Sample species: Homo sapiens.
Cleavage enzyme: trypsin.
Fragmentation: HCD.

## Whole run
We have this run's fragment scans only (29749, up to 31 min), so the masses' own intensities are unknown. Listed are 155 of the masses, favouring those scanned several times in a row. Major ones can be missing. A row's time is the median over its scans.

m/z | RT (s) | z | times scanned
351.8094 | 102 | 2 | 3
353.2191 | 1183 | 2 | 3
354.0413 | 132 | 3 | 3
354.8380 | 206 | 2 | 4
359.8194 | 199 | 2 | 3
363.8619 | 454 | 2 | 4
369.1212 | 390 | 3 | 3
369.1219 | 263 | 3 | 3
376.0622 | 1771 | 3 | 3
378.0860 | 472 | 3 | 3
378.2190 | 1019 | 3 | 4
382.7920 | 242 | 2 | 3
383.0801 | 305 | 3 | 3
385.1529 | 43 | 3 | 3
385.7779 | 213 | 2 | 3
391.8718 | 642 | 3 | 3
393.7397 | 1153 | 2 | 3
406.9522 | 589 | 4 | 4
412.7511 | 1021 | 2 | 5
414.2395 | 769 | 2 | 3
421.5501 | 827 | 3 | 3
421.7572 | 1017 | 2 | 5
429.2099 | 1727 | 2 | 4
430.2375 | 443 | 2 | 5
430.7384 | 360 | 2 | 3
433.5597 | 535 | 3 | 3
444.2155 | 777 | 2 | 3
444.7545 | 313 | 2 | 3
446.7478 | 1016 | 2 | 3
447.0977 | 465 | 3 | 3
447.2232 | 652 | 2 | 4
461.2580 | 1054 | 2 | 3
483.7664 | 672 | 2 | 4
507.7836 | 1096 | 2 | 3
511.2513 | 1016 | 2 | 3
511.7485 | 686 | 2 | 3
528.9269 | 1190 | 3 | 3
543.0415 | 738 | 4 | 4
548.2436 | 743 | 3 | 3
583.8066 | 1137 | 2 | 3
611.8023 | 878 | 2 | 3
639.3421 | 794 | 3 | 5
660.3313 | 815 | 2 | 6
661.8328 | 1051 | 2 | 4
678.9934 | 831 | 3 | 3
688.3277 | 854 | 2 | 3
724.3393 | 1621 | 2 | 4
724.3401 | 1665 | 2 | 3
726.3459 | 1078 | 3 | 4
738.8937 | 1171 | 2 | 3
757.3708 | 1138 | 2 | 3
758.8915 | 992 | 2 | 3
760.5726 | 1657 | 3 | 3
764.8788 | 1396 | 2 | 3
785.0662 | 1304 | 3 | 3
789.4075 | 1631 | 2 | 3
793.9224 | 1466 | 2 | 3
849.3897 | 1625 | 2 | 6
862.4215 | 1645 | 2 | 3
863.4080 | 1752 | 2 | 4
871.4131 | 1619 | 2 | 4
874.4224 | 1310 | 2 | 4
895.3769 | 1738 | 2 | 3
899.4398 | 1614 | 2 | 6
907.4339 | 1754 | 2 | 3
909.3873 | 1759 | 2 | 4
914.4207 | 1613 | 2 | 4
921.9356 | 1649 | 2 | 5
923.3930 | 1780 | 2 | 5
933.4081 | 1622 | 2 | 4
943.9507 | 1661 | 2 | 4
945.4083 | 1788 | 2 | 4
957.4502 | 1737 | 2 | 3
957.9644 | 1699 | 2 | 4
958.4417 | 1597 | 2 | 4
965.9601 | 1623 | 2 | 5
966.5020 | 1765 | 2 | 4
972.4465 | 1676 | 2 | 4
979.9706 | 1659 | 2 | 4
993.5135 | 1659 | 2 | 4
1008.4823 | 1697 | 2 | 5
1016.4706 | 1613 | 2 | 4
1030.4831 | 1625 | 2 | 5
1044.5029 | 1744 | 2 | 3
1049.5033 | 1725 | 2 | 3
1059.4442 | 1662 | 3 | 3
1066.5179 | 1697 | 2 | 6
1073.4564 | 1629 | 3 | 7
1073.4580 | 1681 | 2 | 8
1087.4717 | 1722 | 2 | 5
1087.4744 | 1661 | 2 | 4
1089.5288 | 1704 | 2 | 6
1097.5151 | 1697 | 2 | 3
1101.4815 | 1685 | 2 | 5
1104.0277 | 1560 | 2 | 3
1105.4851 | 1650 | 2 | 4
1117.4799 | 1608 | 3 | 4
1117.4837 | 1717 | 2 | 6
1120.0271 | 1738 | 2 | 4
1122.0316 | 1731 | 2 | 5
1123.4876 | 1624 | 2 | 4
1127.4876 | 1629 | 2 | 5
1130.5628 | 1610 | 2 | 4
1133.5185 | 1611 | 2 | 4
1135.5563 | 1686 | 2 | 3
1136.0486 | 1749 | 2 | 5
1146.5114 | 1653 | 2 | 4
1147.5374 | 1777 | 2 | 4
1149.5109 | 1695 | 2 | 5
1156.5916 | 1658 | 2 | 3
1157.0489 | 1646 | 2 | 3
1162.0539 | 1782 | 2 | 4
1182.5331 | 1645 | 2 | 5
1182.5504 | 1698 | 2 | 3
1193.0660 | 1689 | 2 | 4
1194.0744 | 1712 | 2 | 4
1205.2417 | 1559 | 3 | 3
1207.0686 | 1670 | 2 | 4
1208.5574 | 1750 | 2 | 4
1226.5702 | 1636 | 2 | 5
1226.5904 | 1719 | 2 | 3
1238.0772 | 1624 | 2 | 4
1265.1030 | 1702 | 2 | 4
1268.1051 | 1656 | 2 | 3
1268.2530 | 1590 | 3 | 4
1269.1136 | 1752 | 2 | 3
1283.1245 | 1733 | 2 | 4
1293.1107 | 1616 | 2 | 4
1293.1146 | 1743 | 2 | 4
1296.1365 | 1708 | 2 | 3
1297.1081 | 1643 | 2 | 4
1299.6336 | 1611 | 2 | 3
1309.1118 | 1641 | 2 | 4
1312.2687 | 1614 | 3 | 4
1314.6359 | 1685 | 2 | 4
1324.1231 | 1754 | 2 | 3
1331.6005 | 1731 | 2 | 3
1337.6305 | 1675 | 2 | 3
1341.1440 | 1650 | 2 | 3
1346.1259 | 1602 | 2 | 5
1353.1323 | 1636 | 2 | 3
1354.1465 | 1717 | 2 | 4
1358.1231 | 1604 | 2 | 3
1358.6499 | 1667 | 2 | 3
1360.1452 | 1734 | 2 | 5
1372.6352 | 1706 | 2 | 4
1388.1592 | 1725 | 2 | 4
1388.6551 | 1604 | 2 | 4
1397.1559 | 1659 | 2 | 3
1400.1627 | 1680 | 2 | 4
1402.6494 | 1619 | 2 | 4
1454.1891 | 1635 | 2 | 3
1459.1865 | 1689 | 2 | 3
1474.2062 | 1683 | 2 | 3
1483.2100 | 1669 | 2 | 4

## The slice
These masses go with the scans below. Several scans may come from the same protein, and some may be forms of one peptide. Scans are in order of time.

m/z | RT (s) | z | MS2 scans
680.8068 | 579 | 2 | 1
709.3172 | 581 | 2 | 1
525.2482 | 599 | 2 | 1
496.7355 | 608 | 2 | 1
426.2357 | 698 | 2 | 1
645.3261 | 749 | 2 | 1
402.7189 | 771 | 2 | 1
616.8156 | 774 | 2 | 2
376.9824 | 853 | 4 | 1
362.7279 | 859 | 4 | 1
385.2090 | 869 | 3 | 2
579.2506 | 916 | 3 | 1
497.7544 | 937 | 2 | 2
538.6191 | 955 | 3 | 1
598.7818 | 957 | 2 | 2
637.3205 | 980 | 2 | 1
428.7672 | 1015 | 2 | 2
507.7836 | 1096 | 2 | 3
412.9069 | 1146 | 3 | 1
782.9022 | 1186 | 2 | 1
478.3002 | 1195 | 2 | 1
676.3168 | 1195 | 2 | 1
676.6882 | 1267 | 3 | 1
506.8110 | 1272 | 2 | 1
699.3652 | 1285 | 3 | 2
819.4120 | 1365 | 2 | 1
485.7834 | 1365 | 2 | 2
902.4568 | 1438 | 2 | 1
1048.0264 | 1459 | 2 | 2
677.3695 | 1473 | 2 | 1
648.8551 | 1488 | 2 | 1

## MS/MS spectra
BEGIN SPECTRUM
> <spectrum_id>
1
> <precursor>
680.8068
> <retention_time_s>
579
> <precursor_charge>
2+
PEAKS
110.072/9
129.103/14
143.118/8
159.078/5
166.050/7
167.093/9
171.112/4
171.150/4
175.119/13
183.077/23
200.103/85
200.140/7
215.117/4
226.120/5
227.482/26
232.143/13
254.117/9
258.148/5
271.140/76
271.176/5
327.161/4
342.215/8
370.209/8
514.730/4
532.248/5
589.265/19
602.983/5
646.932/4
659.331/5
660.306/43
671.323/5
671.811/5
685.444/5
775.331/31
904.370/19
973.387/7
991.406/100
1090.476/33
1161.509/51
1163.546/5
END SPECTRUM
Call: AQAVSEDAGGNEGR
Posterior probability: 0.99
Competing matches: none close
Interpreted peaks:
mz,ion
143.118,int AV-CO
171.112,int AV
175.119,y1
183.077,b2-NH3
200.103,b2
215.117,y2-NH3
232.143,y2
254.117,b3-NH3
271.140,b3
342.215,a4
370.209,b4
532.248,y5
589.265,y6
660.306,y7
775.331,y8
904.370,y9
991.406,y10
1090.476,y11
1161.509,y12

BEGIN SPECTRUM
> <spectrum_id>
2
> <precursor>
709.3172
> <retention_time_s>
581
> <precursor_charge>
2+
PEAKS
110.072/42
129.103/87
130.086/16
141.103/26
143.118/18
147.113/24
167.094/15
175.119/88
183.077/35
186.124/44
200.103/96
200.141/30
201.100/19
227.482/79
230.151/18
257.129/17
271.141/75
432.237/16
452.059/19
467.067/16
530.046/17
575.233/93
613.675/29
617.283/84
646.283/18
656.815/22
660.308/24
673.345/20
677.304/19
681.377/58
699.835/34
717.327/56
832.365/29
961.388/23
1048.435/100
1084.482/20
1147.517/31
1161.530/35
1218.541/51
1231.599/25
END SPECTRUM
Relative to scan 1, this peptide measures about 57.02 Da heavier. The peaks in common include scan 1's b2, b3 and y1. Moved by the same mass: scan 1's y6 to 646.283, y7 to 717.327, y8 to 832.365, y9 to 961.388, y10 to 1048.435.
Call: AQAVSEDAGGNE(cam)GR
Posterior probability: 0.65
Competing matches: none close
Interpreted peaks:
mz,ion
175.119,y1
183.077,b2-NH3
200.103,b2
271.141,b3
646.283,y6
717.327,y7
832.365,y8
961.388,y9
1048.435,y10
1147.517,y11
1218.541,y12

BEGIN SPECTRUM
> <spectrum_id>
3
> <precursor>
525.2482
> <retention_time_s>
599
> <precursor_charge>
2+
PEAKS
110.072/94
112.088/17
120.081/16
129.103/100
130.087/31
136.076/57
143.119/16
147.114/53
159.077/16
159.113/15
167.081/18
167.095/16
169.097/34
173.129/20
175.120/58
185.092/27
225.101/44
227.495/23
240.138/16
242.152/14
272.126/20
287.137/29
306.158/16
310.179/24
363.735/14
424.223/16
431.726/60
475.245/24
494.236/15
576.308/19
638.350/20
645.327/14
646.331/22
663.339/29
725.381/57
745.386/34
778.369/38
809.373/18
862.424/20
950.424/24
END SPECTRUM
Call: VD(cam)DSSGSIGR
Posterior probability: 0.85
Competing matches: none close
Interpreted peaks:
mz,ion
112.088,R-NH3 immonium
175.120,y1
272.126,b2
576.308,y6
645.327,y7-H2O
663.339,y7
778.369,y8
950.424,y9

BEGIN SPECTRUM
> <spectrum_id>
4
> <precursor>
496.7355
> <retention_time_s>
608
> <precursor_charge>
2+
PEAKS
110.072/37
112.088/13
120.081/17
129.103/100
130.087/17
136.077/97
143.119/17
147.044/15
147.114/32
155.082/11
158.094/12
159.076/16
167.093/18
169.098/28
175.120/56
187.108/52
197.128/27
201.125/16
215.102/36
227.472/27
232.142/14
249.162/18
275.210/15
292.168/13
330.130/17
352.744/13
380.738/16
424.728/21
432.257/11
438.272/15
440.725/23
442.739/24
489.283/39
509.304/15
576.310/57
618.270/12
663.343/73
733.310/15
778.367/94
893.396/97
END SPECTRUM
Compared with scan 3, the neutral mass is about 57.03 Da lighter. Shared peaks include that scan's y1, y6, y7 and y8. Moved by the same mass: scan 3's b2 to 215.102, y9 to 893.396.
Call: VDDSSGSIGR
Posterior probability: 0.99
Competing matches: none close
Interpreted peaks:
mz,ion
112.088,R-NH3 immonium
158.094,y1-NH3
175.120,y1
187.108,a2
201.125,int SI
215.102,b2
232.142,y2
330.130,b3
432.257,y4
489.283,y5
576.310,y6
663.343,y7
778.367,y8
893.396,y9

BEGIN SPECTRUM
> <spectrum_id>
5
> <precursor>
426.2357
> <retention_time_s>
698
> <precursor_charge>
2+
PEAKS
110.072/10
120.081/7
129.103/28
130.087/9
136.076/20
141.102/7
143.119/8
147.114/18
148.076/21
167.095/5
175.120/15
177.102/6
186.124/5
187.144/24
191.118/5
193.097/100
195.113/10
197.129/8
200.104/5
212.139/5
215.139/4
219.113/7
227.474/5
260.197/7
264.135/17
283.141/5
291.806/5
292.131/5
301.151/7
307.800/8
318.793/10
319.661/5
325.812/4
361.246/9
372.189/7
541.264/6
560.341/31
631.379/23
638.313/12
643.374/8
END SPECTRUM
Call: unassigned

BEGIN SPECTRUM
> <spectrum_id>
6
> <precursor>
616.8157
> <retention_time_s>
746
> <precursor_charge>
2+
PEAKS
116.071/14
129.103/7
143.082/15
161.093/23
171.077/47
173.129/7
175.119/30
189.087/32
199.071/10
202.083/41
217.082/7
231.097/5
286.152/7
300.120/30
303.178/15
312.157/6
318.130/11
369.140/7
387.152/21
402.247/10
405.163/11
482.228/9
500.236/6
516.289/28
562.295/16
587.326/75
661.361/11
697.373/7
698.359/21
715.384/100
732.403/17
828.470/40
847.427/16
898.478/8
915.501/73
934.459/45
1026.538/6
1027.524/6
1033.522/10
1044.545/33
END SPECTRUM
Call: STESLQANVQR
Posterior probability: 0.99
Competing matches: none close
Interpreted peaks:
mz,ion
161.093,a2
171.077,b2-H2O
175.119,y1
189.087,b2
199.071,int ES-H2O
217.082,int ES
231.097,int TE
286.152,y2-NH3
300.120,b3-H2O
303.178,y2
318.130,b3
387.152,b4-H2O
402.247,y3
405.163,b4
500.236,b5-H2O
516.289,y4
587.326,y5
698.359,y6-NH3
715.384,y6
828.470,y7
898.478,y8-NH3
915.501,y8
1026.538,y9-H2O
1027.524,y9-NH3
1044.545,y9

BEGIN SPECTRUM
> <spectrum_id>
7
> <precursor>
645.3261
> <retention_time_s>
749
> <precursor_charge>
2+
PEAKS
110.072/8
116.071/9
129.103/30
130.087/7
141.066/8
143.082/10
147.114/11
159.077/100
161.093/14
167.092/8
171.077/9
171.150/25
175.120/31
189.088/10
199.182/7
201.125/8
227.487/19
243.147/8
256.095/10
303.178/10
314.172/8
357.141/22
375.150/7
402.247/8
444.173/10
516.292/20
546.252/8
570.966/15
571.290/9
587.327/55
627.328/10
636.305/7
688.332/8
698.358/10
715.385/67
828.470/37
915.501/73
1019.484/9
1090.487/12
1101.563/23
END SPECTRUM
Against scan 6, this peptide measures about 57.02 Da heavier. Shared peaks include that scan's y1, y2, y3, y4, y5, y6, y7 and y8. Moved by the same mass: scan 6's b3 to 375.150, y9 to 1101.563.
Call: STE(cam)SLQANVQR
Posterior probability: 0.90
Competing matches: none close
Interpreted peaks:
mz,ion
161.093,a2
171.077,b2-H2O
175.120,y1
189.088,b2
201.125,int SL
303.178,y2
357.141,b3-H2O
375.150,b3
402.247,y3
444.173,b4-H2O
516.292,y4
587.327,y5
698.358,y6-NH3
715.385,y6
828.470,y7
915.501,y8
1101.563,y9

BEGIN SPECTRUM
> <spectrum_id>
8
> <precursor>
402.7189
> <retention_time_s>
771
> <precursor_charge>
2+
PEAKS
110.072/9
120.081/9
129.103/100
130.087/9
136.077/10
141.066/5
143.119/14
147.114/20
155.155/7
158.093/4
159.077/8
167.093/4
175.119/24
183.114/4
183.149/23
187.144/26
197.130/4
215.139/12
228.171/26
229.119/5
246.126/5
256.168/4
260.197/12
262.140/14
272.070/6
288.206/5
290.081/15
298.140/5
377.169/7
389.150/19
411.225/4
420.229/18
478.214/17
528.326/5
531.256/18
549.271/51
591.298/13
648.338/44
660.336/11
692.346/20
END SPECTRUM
Call: unassigned

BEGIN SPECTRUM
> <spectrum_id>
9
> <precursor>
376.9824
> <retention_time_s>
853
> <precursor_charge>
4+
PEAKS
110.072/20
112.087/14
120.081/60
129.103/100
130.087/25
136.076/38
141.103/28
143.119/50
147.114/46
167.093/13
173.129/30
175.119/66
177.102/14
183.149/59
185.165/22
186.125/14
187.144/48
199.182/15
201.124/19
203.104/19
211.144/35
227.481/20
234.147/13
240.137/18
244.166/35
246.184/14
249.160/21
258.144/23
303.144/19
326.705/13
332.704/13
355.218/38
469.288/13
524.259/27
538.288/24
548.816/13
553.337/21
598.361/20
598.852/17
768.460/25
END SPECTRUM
Call: VPLVAEKPLKE(cam)PK
Posterior probability: 0.60
Competing matches: VPLVAEKPLK(cam)EPK [0.05]
Localization is not certain.
Interpreted peaks, assuming the first:
mz,ion
129.103,y1-H2O
130.087,y1-NH3
147.114,y1
244.166,y2
469.288,y12^3
548.816,y9^2
598.361,y10^2
768.460,y6

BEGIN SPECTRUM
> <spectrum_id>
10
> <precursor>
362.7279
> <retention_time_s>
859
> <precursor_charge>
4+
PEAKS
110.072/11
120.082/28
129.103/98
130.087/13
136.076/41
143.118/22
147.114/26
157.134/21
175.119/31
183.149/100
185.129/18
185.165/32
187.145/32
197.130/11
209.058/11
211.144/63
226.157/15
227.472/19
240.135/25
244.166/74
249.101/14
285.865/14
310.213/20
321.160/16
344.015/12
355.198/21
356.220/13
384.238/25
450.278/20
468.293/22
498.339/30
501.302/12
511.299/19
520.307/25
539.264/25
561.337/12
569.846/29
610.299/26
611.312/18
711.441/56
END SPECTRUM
Call: VPLVAEKPLKEPK
Posterior probability: 0.99
Competing matches: none close
Interpreted peaks:
mz,ion
129.103,y1-H2O
130.087,y1-NH3
147.114,y1
197.130,b2
226.157,y2-H2O
244.166,y2
310.213,b3
355.198,y3-H2O
356.220,y6^2
450.278,y12^3
501.302,y4
511.299,y9-H2O^2
520.307,y9^2
561.337,y10-NH3^2
569.846,y10^2
711.441,y6

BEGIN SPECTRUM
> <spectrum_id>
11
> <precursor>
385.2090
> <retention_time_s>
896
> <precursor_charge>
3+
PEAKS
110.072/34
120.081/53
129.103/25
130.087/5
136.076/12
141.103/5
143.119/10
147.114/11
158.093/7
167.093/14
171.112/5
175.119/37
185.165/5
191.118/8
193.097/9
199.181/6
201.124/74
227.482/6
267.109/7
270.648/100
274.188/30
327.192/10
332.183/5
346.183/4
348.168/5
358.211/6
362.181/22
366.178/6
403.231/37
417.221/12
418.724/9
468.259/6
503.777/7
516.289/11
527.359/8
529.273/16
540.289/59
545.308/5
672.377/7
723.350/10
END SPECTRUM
Call: FAVLH(cam)GEAPR
Posterior probability: 0.65
Competing matches: FAVLHGE(cam)APR [0.10]
Localization is not certain.
Interpreted peaks, assuming the first:
mz,ion
110.072,H immonium
120.081,F immonium
158.093,y1-NH3
175.119,y1
191.118,a2
362.181,y6^2
418.724,y7^2
468.259,y8^2
503.777,y9^2
529.273,y5
723.350,y6

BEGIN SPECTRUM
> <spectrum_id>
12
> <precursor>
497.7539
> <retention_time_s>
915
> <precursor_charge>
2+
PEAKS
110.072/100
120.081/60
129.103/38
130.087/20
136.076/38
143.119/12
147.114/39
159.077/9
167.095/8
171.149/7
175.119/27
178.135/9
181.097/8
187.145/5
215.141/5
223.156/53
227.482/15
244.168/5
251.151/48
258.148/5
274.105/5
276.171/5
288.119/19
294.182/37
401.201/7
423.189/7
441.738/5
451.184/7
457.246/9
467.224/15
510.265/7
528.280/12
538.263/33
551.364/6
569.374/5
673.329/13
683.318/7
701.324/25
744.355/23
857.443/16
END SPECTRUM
Call: HLTDAYFK
Posterior probability: 0.99
Competing matches: none close
Interpreted peaks:
mz,ion
110.072,H immonium
120.081,F immonium
129.103,y1-H2O
130.087,y1-NH3
136.076,Y immonium
147.114,y1
187.145,int LT-CO
215.141,int LT
223.156,a2
251.151,b2
276.171,y2-H2O
288.119,int TDA
294.182,y2
401.201,int LTDA
451.184,int TDAY
457.246,y3
467.224,b4
510.265,a5
528.280,y4
538.263,b5
673.329,a6
683.318,b6-H2O
701.324,b6
744.355,y6
857.443,y7

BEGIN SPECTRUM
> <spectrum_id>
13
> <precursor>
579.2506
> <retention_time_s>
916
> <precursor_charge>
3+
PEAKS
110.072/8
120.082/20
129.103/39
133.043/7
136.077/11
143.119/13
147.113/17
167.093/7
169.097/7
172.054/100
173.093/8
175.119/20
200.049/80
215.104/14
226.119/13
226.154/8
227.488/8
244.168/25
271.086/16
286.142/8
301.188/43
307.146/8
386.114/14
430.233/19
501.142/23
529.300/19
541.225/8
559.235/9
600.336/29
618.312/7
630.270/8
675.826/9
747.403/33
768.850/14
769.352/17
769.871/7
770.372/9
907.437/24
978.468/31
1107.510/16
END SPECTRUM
Call: KDTNKDEEEC(cam)NEPK
Posterior probability: 0.60
Competing matches: none close
Interpreted peaks:
mz,ion
129.103,y1-H2O
133.043,C(cam) immonium
147.113,y1
173.093,b3^2
226.119,b2-H2O
226.154,y2-H2O
244.168,y2
630.270,y10-H2O^2

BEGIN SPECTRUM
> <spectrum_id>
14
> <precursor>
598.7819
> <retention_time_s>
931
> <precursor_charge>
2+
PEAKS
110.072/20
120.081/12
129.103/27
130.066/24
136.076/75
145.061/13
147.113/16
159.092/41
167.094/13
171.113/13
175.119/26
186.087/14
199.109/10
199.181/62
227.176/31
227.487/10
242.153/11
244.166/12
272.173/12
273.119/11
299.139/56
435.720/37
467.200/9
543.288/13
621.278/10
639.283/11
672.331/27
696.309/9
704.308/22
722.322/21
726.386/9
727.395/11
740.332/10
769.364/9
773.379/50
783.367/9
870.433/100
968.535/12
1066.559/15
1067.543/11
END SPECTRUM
Call: YYPTED(cam)VPR
Posterior probability: 0.70
Competing matches: none close
Interpreted peaks:
mz,ion
136.076,Y immonium
171.113,int PT-CO
175.119,y1
199.109,int PT
272.173,y2
299.139,a2
435.720,y7^2
543.288,y4
672.331,y5
773.379,y6
870.433,y7

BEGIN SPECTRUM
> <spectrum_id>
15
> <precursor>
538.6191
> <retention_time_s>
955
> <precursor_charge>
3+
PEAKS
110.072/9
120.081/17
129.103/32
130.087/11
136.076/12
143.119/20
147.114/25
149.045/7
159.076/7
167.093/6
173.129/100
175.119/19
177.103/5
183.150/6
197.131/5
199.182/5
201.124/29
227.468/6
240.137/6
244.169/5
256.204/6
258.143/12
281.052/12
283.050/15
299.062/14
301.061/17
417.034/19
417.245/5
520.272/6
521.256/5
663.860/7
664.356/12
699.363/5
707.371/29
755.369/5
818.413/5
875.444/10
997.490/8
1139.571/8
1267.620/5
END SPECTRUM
Call: TVSPD(cam)RLELEAAQK
Posterior probability: 0.15
Competing matches: TVSPDRLELE(cam)AAQK [0.10]; TVSPDRLE(cam)LEAAQK [0.10]
Localization is not certain.
Interpreted peaks, assuming the first:
mz,ion
129.103,y1-H2O
130.087,y1-NH3
147.114,y1
173.129,a2
201.124,b2
258.143,y2-NH3
417.245,y4
663.860,y11^2
664.356,y11^2 M+1
707.371,y12^2

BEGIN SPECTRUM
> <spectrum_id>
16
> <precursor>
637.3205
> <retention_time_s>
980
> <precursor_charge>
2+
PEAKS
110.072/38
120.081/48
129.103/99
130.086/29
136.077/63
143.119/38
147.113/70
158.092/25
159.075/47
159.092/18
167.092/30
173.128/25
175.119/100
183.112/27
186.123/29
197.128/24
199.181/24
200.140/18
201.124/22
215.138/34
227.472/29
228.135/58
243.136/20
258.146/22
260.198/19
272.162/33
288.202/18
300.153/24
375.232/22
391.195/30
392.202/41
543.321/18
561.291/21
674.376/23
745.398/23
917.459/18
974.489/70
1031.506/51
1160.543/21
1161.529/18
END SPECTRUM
Call: LENDQIE(cam)SLR
Posterior probability: 0.90
Competing matches: none close
Interpreted peaks:
mz,ion
158.092,y1-NH3
175.119,y1
215.138,a2
243.136,b2
288.202,y2
375.232,y3
561.291,y4
674.376,y5
917.459,y7
1031.506,y8
1160.543,y9

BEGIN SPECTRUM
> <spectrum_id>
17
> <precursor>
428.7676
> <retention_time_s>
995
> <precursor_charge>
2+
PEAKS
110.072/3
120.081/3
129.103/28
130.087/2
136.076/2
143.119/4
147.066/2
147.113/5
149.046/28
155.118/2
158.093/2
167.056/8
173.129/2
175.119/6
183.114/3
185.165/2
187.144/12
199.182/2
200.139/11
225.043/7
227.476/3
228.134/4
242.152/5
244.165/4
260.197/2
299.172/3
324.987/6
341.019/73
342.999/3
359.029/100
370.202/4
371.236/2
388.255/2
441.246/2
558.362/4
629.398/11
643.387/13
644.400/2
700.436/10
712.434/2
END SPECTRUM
Call: (cam)-VAAGLQIK
Posterior probability: 0.75
Competing matches: none close
Interpreted peaks:
mz,ion
129.103,a1
130.087,y1-NH3
147.113,y1
200.139,a2
228.134,b2
242.152,int AGL
260.197,y2
299.172,b3
388.255,y3
558.362,y5
629.398,y6
700.436,y7

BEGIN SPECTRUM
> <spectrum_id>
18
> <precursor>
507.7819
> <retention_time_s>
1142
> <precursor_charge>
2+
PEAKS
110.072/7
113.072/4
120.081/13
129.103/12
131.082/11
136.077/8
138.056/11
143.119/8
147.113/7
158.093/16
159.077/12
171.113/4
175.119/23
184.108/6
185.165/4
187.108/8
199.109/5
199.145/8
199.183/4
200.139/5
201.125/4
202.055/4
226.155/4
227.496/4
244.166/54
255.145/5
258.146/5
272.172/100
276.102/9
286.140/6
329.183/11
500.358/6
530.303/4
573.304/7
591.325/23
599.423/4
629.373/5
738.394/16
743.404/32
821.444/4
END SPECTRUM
Call: (cam)-TIGISVDPR
Posterior probability: 0.90
Competing matches: none close
Interpreted peaks:
mz,ion
131.082,a1
143.119,int IG-CO
158.093,y1-NH3
159.077,b1
171.113,int IG
175.119,y1
187.108,int SV
201.125,int IS
244.166,a2
255.145,y2-NH3
258.146,int GIS
272.172,y2
329.183,b3
573.304,y5
743.404,b7

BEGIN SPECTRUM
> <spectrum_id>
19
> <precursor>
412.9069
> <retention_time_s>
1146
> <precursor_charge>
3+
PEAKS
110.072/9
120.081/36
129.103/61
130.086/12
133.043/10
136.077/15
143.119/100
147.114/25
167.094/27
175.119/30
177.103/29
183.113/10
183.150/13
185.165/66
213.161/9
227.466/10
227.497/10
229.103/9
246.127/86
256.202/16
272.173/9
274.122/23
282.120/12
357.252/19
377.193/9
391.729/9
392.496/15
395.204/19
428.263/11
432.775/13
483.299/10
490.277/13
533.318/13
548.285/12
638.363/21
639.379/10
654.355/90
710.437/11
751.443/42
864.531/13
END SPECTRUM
Call: VIC(cam)ILSH(cam)PIK
Posterior probability: 0.75
Competing matches: none close
Interpreted peaks:
mz,ion
110.072,H immonium
129.103,y1-H2O
130.086,y1-NH3
133.043,C(cam) immonium
147.114,y1
185.165,a2
213.161,b2
357.252,y3
377.193,int LSH(cam)-H2O
395.204,int LSH(cam)
432.775,y7^2
533.318,y4-H2O
638.363,y5
751.443,y6
864.531,y7

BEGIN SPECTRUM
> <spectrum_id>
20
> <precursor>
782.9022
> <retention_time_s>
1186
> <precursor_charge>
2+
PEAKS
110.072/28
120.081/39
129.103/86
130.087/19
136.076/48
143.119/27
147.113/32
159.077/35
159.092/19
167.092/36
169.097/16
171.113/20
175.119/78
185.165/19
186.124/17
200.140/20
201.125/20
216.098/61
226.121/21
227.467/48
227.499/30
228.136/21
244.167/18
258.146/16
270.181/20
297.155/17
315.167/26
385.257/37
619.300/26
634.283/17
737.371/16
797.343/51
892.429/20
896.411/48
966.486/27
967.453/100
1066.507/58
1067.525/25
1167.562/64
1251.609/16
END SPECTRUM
Call: LGVQTVAVYSEAD(cam)R
Posterior probability: 0.45
Competing matches: LGVQTVAVYSE(cam)ADR [0.25]
Localization is not certain.
Interpreted peaks, assuming the first:
mz,ion
136.076,Y immonium
143.119,a2
171.113,b2
175.119,y1
270.181,b3
634.283,y5
797.343,y6
896.411,y7
967.453,y8
1066.507,y9
1167.562,y10

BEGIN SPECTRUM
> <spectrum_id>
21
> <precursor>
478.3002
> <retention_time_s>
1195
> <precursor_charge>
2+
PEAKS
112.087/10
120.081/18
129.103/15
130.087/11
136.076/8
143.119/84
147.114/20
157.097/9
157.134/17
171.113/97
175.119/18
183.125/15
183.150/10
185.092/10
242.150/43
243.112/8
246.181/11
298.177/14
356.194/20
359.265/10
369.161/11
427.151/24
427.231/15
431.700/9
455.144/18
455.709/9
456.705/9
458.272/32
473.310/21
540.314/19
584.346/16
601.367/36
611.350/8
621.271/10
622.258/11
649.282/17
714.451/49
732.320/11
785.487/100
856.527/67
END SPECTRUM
Call: VAALQNLVK
Posterior probability: 0.99
Competing matches: none close
Interpreted peaks:
mz,ion
129.103,y1-H2O
130.087,y1-NH3
143.119,a2
147.114,y1
171.113,b2
242.150,b3
246.181,y2
356.194,int LQN
359.265,y3
427.231,int ALQN
473.310,y4
584.346,y5-NH3
601.367,y5
714.451,y6
785.487,y7
856.527,y8

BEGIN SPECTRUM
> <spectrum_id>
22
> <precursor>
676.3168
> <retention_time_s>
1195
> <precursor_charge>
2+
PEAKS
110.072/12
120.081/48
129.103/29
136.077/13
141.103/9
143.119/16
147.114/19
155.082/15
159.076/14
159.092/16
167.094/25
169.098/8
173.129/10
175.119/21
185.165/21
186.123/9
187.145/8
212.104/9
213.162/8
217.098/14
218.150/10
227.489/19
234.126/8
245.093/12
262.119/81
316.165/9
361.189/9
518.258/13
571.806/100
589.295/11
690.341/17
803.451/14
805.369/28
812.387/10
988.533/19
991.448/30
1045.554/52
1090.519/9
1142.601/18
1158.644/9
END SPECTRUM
Call: FNVWDTAGQE(cam)K
Posterior probability: 0.70
Competing matches: none close
Interpreted peaks:
mz,ion
120.081,F immonium
129.103,y1-H2O
147.114,y1
159.092,W immonium
234.126,a2
245.093,b2-NH3
262.119,b2
361.189,b3
518.258,y4
589.295,y5
690.341,y6
805.369,y7
991.448,y8
1090.519,y9

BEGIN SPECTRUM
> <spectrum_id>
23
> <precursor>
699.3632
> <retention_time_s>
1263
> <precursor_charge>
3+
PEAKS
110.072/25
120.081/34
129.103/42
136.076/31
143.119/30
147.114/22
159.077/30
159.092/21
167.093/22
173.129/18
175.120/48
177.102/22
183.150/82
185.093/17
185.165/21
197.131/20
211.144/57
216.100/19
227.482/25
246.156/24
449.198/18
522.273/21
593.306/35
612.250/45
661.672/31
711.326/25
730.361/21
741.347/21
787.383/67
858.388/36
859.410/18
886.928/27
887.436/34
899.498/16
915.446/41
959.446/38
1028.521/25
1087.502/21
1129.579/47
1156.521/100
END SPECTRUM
Call: IPLSQEE(cam)ITLQGHAFEAR
Posterior probability: 0.35
Competing matches: IPLSQE(cam)EITLQGHAFEAR [0.35]
Localization is not certain.
Interpreted peaks, assuming the first:
mz,ion
110.072,H immonium
120.081,F immonium
175.120,y1
183.150,a2
211.144,b2
246.156,y2
522.273,y4
593.306,y5
661.672,y17^3
730.361,y6
787.383,y7
886.928,y15^2
887.436,y15^2 M+1
915.446,y8
1028.521,y9
1129.579,y10

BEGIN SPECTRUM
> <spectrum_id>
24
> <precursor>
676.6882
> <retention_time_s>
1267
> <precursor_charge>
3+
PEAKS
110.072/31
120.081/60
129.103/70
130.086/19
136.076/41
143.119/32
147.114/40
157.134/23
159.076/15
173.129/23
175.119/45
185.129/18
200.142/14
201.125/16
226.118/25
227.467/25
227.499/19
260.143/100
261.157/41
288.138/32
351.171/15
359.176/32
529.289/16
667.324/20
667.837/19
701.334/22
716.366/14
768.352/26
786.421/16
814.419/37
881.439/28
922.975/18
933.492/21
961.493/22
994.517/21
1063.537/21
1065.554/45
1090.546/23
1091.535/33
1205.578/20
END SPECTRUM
Call: no reliable match

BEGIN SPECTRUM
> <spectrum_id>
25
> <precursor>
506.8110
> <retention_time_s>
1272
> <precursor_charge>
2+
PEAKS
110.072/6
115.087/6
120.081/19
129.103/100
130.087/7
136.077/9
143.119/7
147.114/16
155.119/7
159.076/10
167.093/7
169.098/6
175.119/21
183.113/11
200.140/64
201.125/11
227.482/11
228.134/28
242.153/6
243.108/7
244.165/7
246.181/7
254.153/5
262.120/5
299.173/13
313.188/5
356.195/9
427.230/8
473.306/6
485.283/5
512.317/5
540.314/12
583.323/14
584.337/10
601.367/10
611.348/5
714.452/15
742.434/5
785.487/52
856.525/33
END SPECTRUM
Against scan 21, the neutral mass is about 57.02 Da heavier. The peaks in common include that scan's y1, y2, y4, y5, y6, y7 and y8. Shifted by that mass: that scan's b2 to 228.134, b3 to 299.173.
Call: (cam)-VAALQNLVK
Posterior probability: 0.85
Competing matches: none close
Interpreted peaks:
mz,ion
129.103,a1
130.087,y1-NH3
147.114,y1
200.140,a2
228.134,b2
243.108,int QN
246.181,y2
299.173,b3
313.188,int ALQ
356.195,int LQN
427.230,int ALQN
473.306,y4
512.317,a5
540.314,b5
584.337,y5-NH3
601.367,y5
714.452,y6
785.487,y7
856.525,y8

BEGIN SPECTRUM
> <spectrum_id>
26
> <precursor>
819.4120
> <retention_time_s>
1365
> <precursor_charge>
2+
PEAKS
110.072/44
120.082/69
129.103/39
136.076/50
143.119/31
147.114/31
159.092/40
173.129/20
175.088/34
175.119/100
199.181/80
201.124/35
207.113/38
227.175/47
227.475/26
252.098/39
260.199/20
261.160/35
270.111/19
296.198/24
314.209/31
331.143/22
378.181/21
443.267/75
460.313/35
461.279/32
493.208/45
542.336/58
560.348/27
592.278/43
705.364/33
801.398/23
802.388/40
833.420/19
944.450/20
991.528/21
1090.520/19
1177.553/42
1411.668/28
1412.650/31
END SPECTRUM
Call: no peptide assigned

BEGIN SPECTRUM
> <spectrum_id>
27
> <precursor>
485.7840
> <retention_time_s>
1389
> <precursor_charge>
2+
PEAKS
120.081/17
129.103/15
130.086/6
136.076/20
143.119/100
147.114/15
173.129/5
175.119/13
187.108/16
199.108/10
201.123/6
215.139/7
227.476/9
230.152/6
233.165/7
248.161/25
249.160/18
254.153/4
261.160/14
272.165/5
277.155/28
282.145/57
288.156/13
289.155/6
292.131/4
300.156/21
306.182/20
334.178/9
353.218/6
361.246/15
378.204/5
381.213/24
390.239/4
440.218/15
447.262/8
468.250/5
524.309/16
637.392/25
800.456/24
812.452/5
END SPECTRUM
Call: (cam)-IYLYLTK
Posterior probability: 0.85
Competing matches: none close
Interpreted peaks:
mz,ion
129.103,y1-H2O
130.086,y1-NH3
136.076,Y immonium
143.119,a1
147.114,y1
215.139,int LT
230.152,y2-H2O
248.161,y2
249.160,int YL-CO
277.155,int YL
306.182,a2
334.178,b2
361.246,y3
378.204,int YLT
390.239,int LYL
440.218,int YLY
447.262,b3
524.309,y4
637.392,y5
800.456,y6

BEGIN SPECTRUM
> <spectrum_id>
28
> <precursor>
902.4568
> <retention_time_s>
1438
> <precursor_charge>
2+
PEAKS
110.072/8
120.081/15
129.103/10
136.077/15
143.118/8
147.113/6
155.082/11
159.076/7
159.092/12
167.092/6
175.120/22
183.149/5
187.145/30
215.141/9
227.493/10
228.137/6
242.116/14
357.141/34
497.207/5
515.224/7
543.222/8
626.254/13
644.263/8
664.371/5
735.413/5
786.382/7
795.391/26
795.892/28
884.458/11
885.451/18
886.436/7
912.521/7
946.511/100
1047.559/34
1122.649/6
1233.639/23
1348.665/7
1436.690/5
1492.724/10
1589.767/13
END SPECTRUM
Call: TLPGSDWTPNAQFITR
Posterior probability: 0.99
Competing matches: none close
Interpreted peaks:
mz,ion
120.081,F immonium
155.082,int PG
159.092,W immonium
175.120,y1
187.145,a2
215.141,b2
242.116,int PGS
357.141,int PGSD
543.222,int PGSDW
664.371,y5
735.413,y6
786.382,y14-H2O^2
795.391,y14^2
795.892,y14^2 M+1
946.511,y8
1047.559,y9
1233.639,y10
1348.665,y11
1492.724,y13
1589.767,y14

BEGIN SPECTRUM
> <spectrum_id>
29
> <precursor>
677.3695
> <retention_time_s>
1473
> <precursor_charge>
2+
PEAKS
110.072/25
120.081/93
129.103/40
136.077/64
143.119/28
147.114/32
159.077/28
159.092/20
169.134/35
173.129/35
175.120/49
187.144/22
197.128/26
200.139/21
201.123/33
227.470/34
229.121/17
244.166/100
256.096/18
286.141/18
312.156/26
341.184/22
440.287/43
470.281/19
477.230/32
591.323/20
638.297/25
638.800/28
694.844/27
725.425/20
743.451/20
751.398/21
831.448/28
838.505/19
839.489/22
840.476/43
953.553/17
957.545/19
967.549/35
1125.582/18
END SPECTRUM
Call: EGSIEID(cam)IPVPK
Posterior probability: 0.75
Competing matches: none close
Interpreted peaks:
mz,ion
129.103,y1-H2O
147.114,y1
159.077,a2
244.166,y2
256.096,b3-H2O
440.287,y4
725.425,y6
838.505,y7
967.549,y8

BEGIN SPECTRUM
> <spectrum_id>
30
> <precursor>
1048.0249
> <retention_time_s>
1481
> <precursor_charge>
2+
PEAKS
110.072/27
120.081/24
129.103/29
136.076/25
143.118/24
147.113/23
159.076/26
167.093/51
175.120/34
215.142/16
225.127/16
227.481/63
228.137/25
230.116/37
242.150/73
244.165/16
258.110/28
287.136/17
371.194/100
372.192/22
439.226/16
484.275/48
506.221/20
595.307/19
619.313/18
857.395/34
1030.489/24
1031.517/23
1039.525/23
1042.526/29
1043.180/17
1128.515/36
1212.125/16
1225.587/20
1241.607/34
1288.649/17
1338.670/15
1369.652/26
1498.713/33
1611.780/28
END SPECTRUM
Call: IQEIIEQLD(cam)VTTSEYEK
Posterior probability: 0.70
Competing matches: none close
Interpreted peaks:
mz,ion
129.103,y1-H2O
136.076,Y immonium
147.113,y1
225.127,b2-NH3
230.116,int QE-CO
242.150,b2
258.110,int QE
371.194,b3
439.226,y3
484.275,b4
857.395,y7
1039.525,parent-NH3^2
1128.515,y9
1241.607,y10
1369.652,y11
1498.713,y12
1611.780,y13

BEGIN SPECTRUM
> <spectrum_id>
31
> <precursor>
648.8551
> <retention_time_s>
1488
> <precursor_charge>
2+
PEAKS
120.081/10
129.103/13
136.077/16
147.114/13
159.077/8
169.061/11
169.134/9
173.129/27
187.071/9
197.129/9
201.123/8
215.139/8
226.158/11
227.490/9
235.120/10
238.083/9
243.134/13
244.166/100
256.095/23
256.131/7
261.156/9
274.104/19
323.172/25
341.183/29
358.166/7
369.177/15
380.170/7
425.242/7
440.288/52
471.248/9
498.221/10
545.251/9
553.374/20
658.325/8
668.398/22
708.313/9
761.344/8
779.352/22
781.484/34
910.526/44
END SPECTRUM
Call: EGSIEIDIPVPK
Posterior probability: 0.99
Competing matches: none close
Interpreted peaks:
mz,ion
129.103,y1-H2O
147.114,y1
159.077,a2
169.061,b2-H2O
169.134,int PV-CO
173.129,int SI-CO
187.071,b2
197.129,int PV
201.123,int SI
215.139,int IE-CO
226.158,y2-H2O
243.134,int IE
244.166,y2
256.095,b3-H2O
274.104,b3
369.177,b4-H2O
425.242,int DIPV
440.288,y4
471.248,int IEID
498.221,b5-H2O
553.374,y5
668.398,y6
781.484,y7
910.526,y8

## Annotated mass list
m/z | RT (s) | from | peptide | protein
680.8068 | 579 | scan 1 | AQAVSEDAGGNEGR | EIF3B
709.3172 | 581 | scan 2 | AQAVSEDAGGNE(cam)GR (uncertain) | EIF3B, if the peptide is right
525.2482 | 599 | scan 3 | VD(cam)DSSGSIGR | GARS1
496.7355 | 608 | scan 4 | VDDSSGSIGR | GARS1
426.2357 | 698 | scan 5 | unknown | -
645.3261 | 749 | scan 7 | STE(cam)SLQANVQR | RPL13
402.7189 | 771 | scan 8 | unknown | -
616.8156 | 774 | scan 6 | STESLQANVQR | RPL13
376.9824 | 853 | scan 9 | VPLVAEKPLKE(cam)PK (uncertain) | GARS1, if the peptide is right
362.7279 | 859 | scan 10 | VPLVAEKPLKEPK | GARS1
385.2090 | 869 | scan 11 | FAVLH(cam)GEAPR (uncertain) | EIF3B, if the peptide is right
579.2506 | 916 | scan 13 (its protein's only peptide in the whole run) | KDTNKDEEEC(cam)NEPK (uncertain) | HECTD1, if the peptide is right (rests on one peptide)
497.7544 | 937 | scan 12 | HLTDAYFK | RPL6
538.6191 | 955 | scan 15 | TVSPD(cam)RLELEAAQK (only a guess) | KPNB1, if the peptide is right
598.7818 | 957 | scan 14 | YYPTED(cam)VPR (uncertain) | RPL6, if the peptide is right
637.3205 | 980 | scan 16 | LENDQIE(cam)SLR | MARS1
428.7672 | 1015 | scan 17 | (cam)-VAAGLQIK (uncertain) | KPNB1, if the peptide is right
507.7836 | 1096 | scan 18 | (cam)-TIGISVDPR | RPL13
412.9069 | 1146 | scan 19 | VIC(cam)ILSH(cam)PIK (uncertain) | GDI2, if the peptide is right
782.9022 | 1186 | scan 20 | LGVQTVAVYSEAD(cam)R (only a guess) | MCCC1, if the peptide is right
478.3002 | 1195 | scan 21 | VAALQNLVK | KPNB1
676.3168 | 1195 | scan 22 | FNVWDTAGQE(cam)K (uncertain) | RAN, if the peptide is right
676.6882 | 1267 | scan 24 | unknown | -
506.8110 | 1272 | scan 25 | (cam)-VAALQNLVK | KPNB1
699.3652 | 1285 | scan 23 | IPLSQEE(cam)ITLQGHAFEAR (only a guess) | MCCC1, if the peptide is right
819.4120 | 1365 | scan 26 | unknown | -
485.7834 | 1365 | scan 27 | (cam)-IYLYLTK | GARS1
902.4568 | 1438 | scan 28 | TLPGSDWTPNAQFITR | MARS1
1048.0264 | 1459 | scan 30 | IQEIIEQLD(cam)VTTSEYEK (uncertain) | HSPD1, if the peptide is right
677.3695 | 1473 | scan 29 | EGSIEID(cam)IPVPK (uncertain) | MCCC1, if the peptide is right
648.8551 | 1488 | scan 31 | EGSIEIDIPVPK | MCCC1

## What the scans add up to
- Scans 3, 4, 10 and 27: 3 peptides of Glycine--tRNA ligase (GARS1, P41250). These scans cover residues 413-419, 478-490 and 647-656 of its 739 residues. Scan 9 may belong here too.
- Scans 6, 7 and 18: 2 peptides of Large ribosomal subunit protein eL13 (RPL13, P26373). These scans cover residues 93-101 and 106-116 of its 211 residues.
- Scans 16 and 28: 2 peptides of Methionine--tRNA ligase, cytoplasmic (MARS1, P56192). These scans cover residues 468-483 and 805-814 of its 900 residues.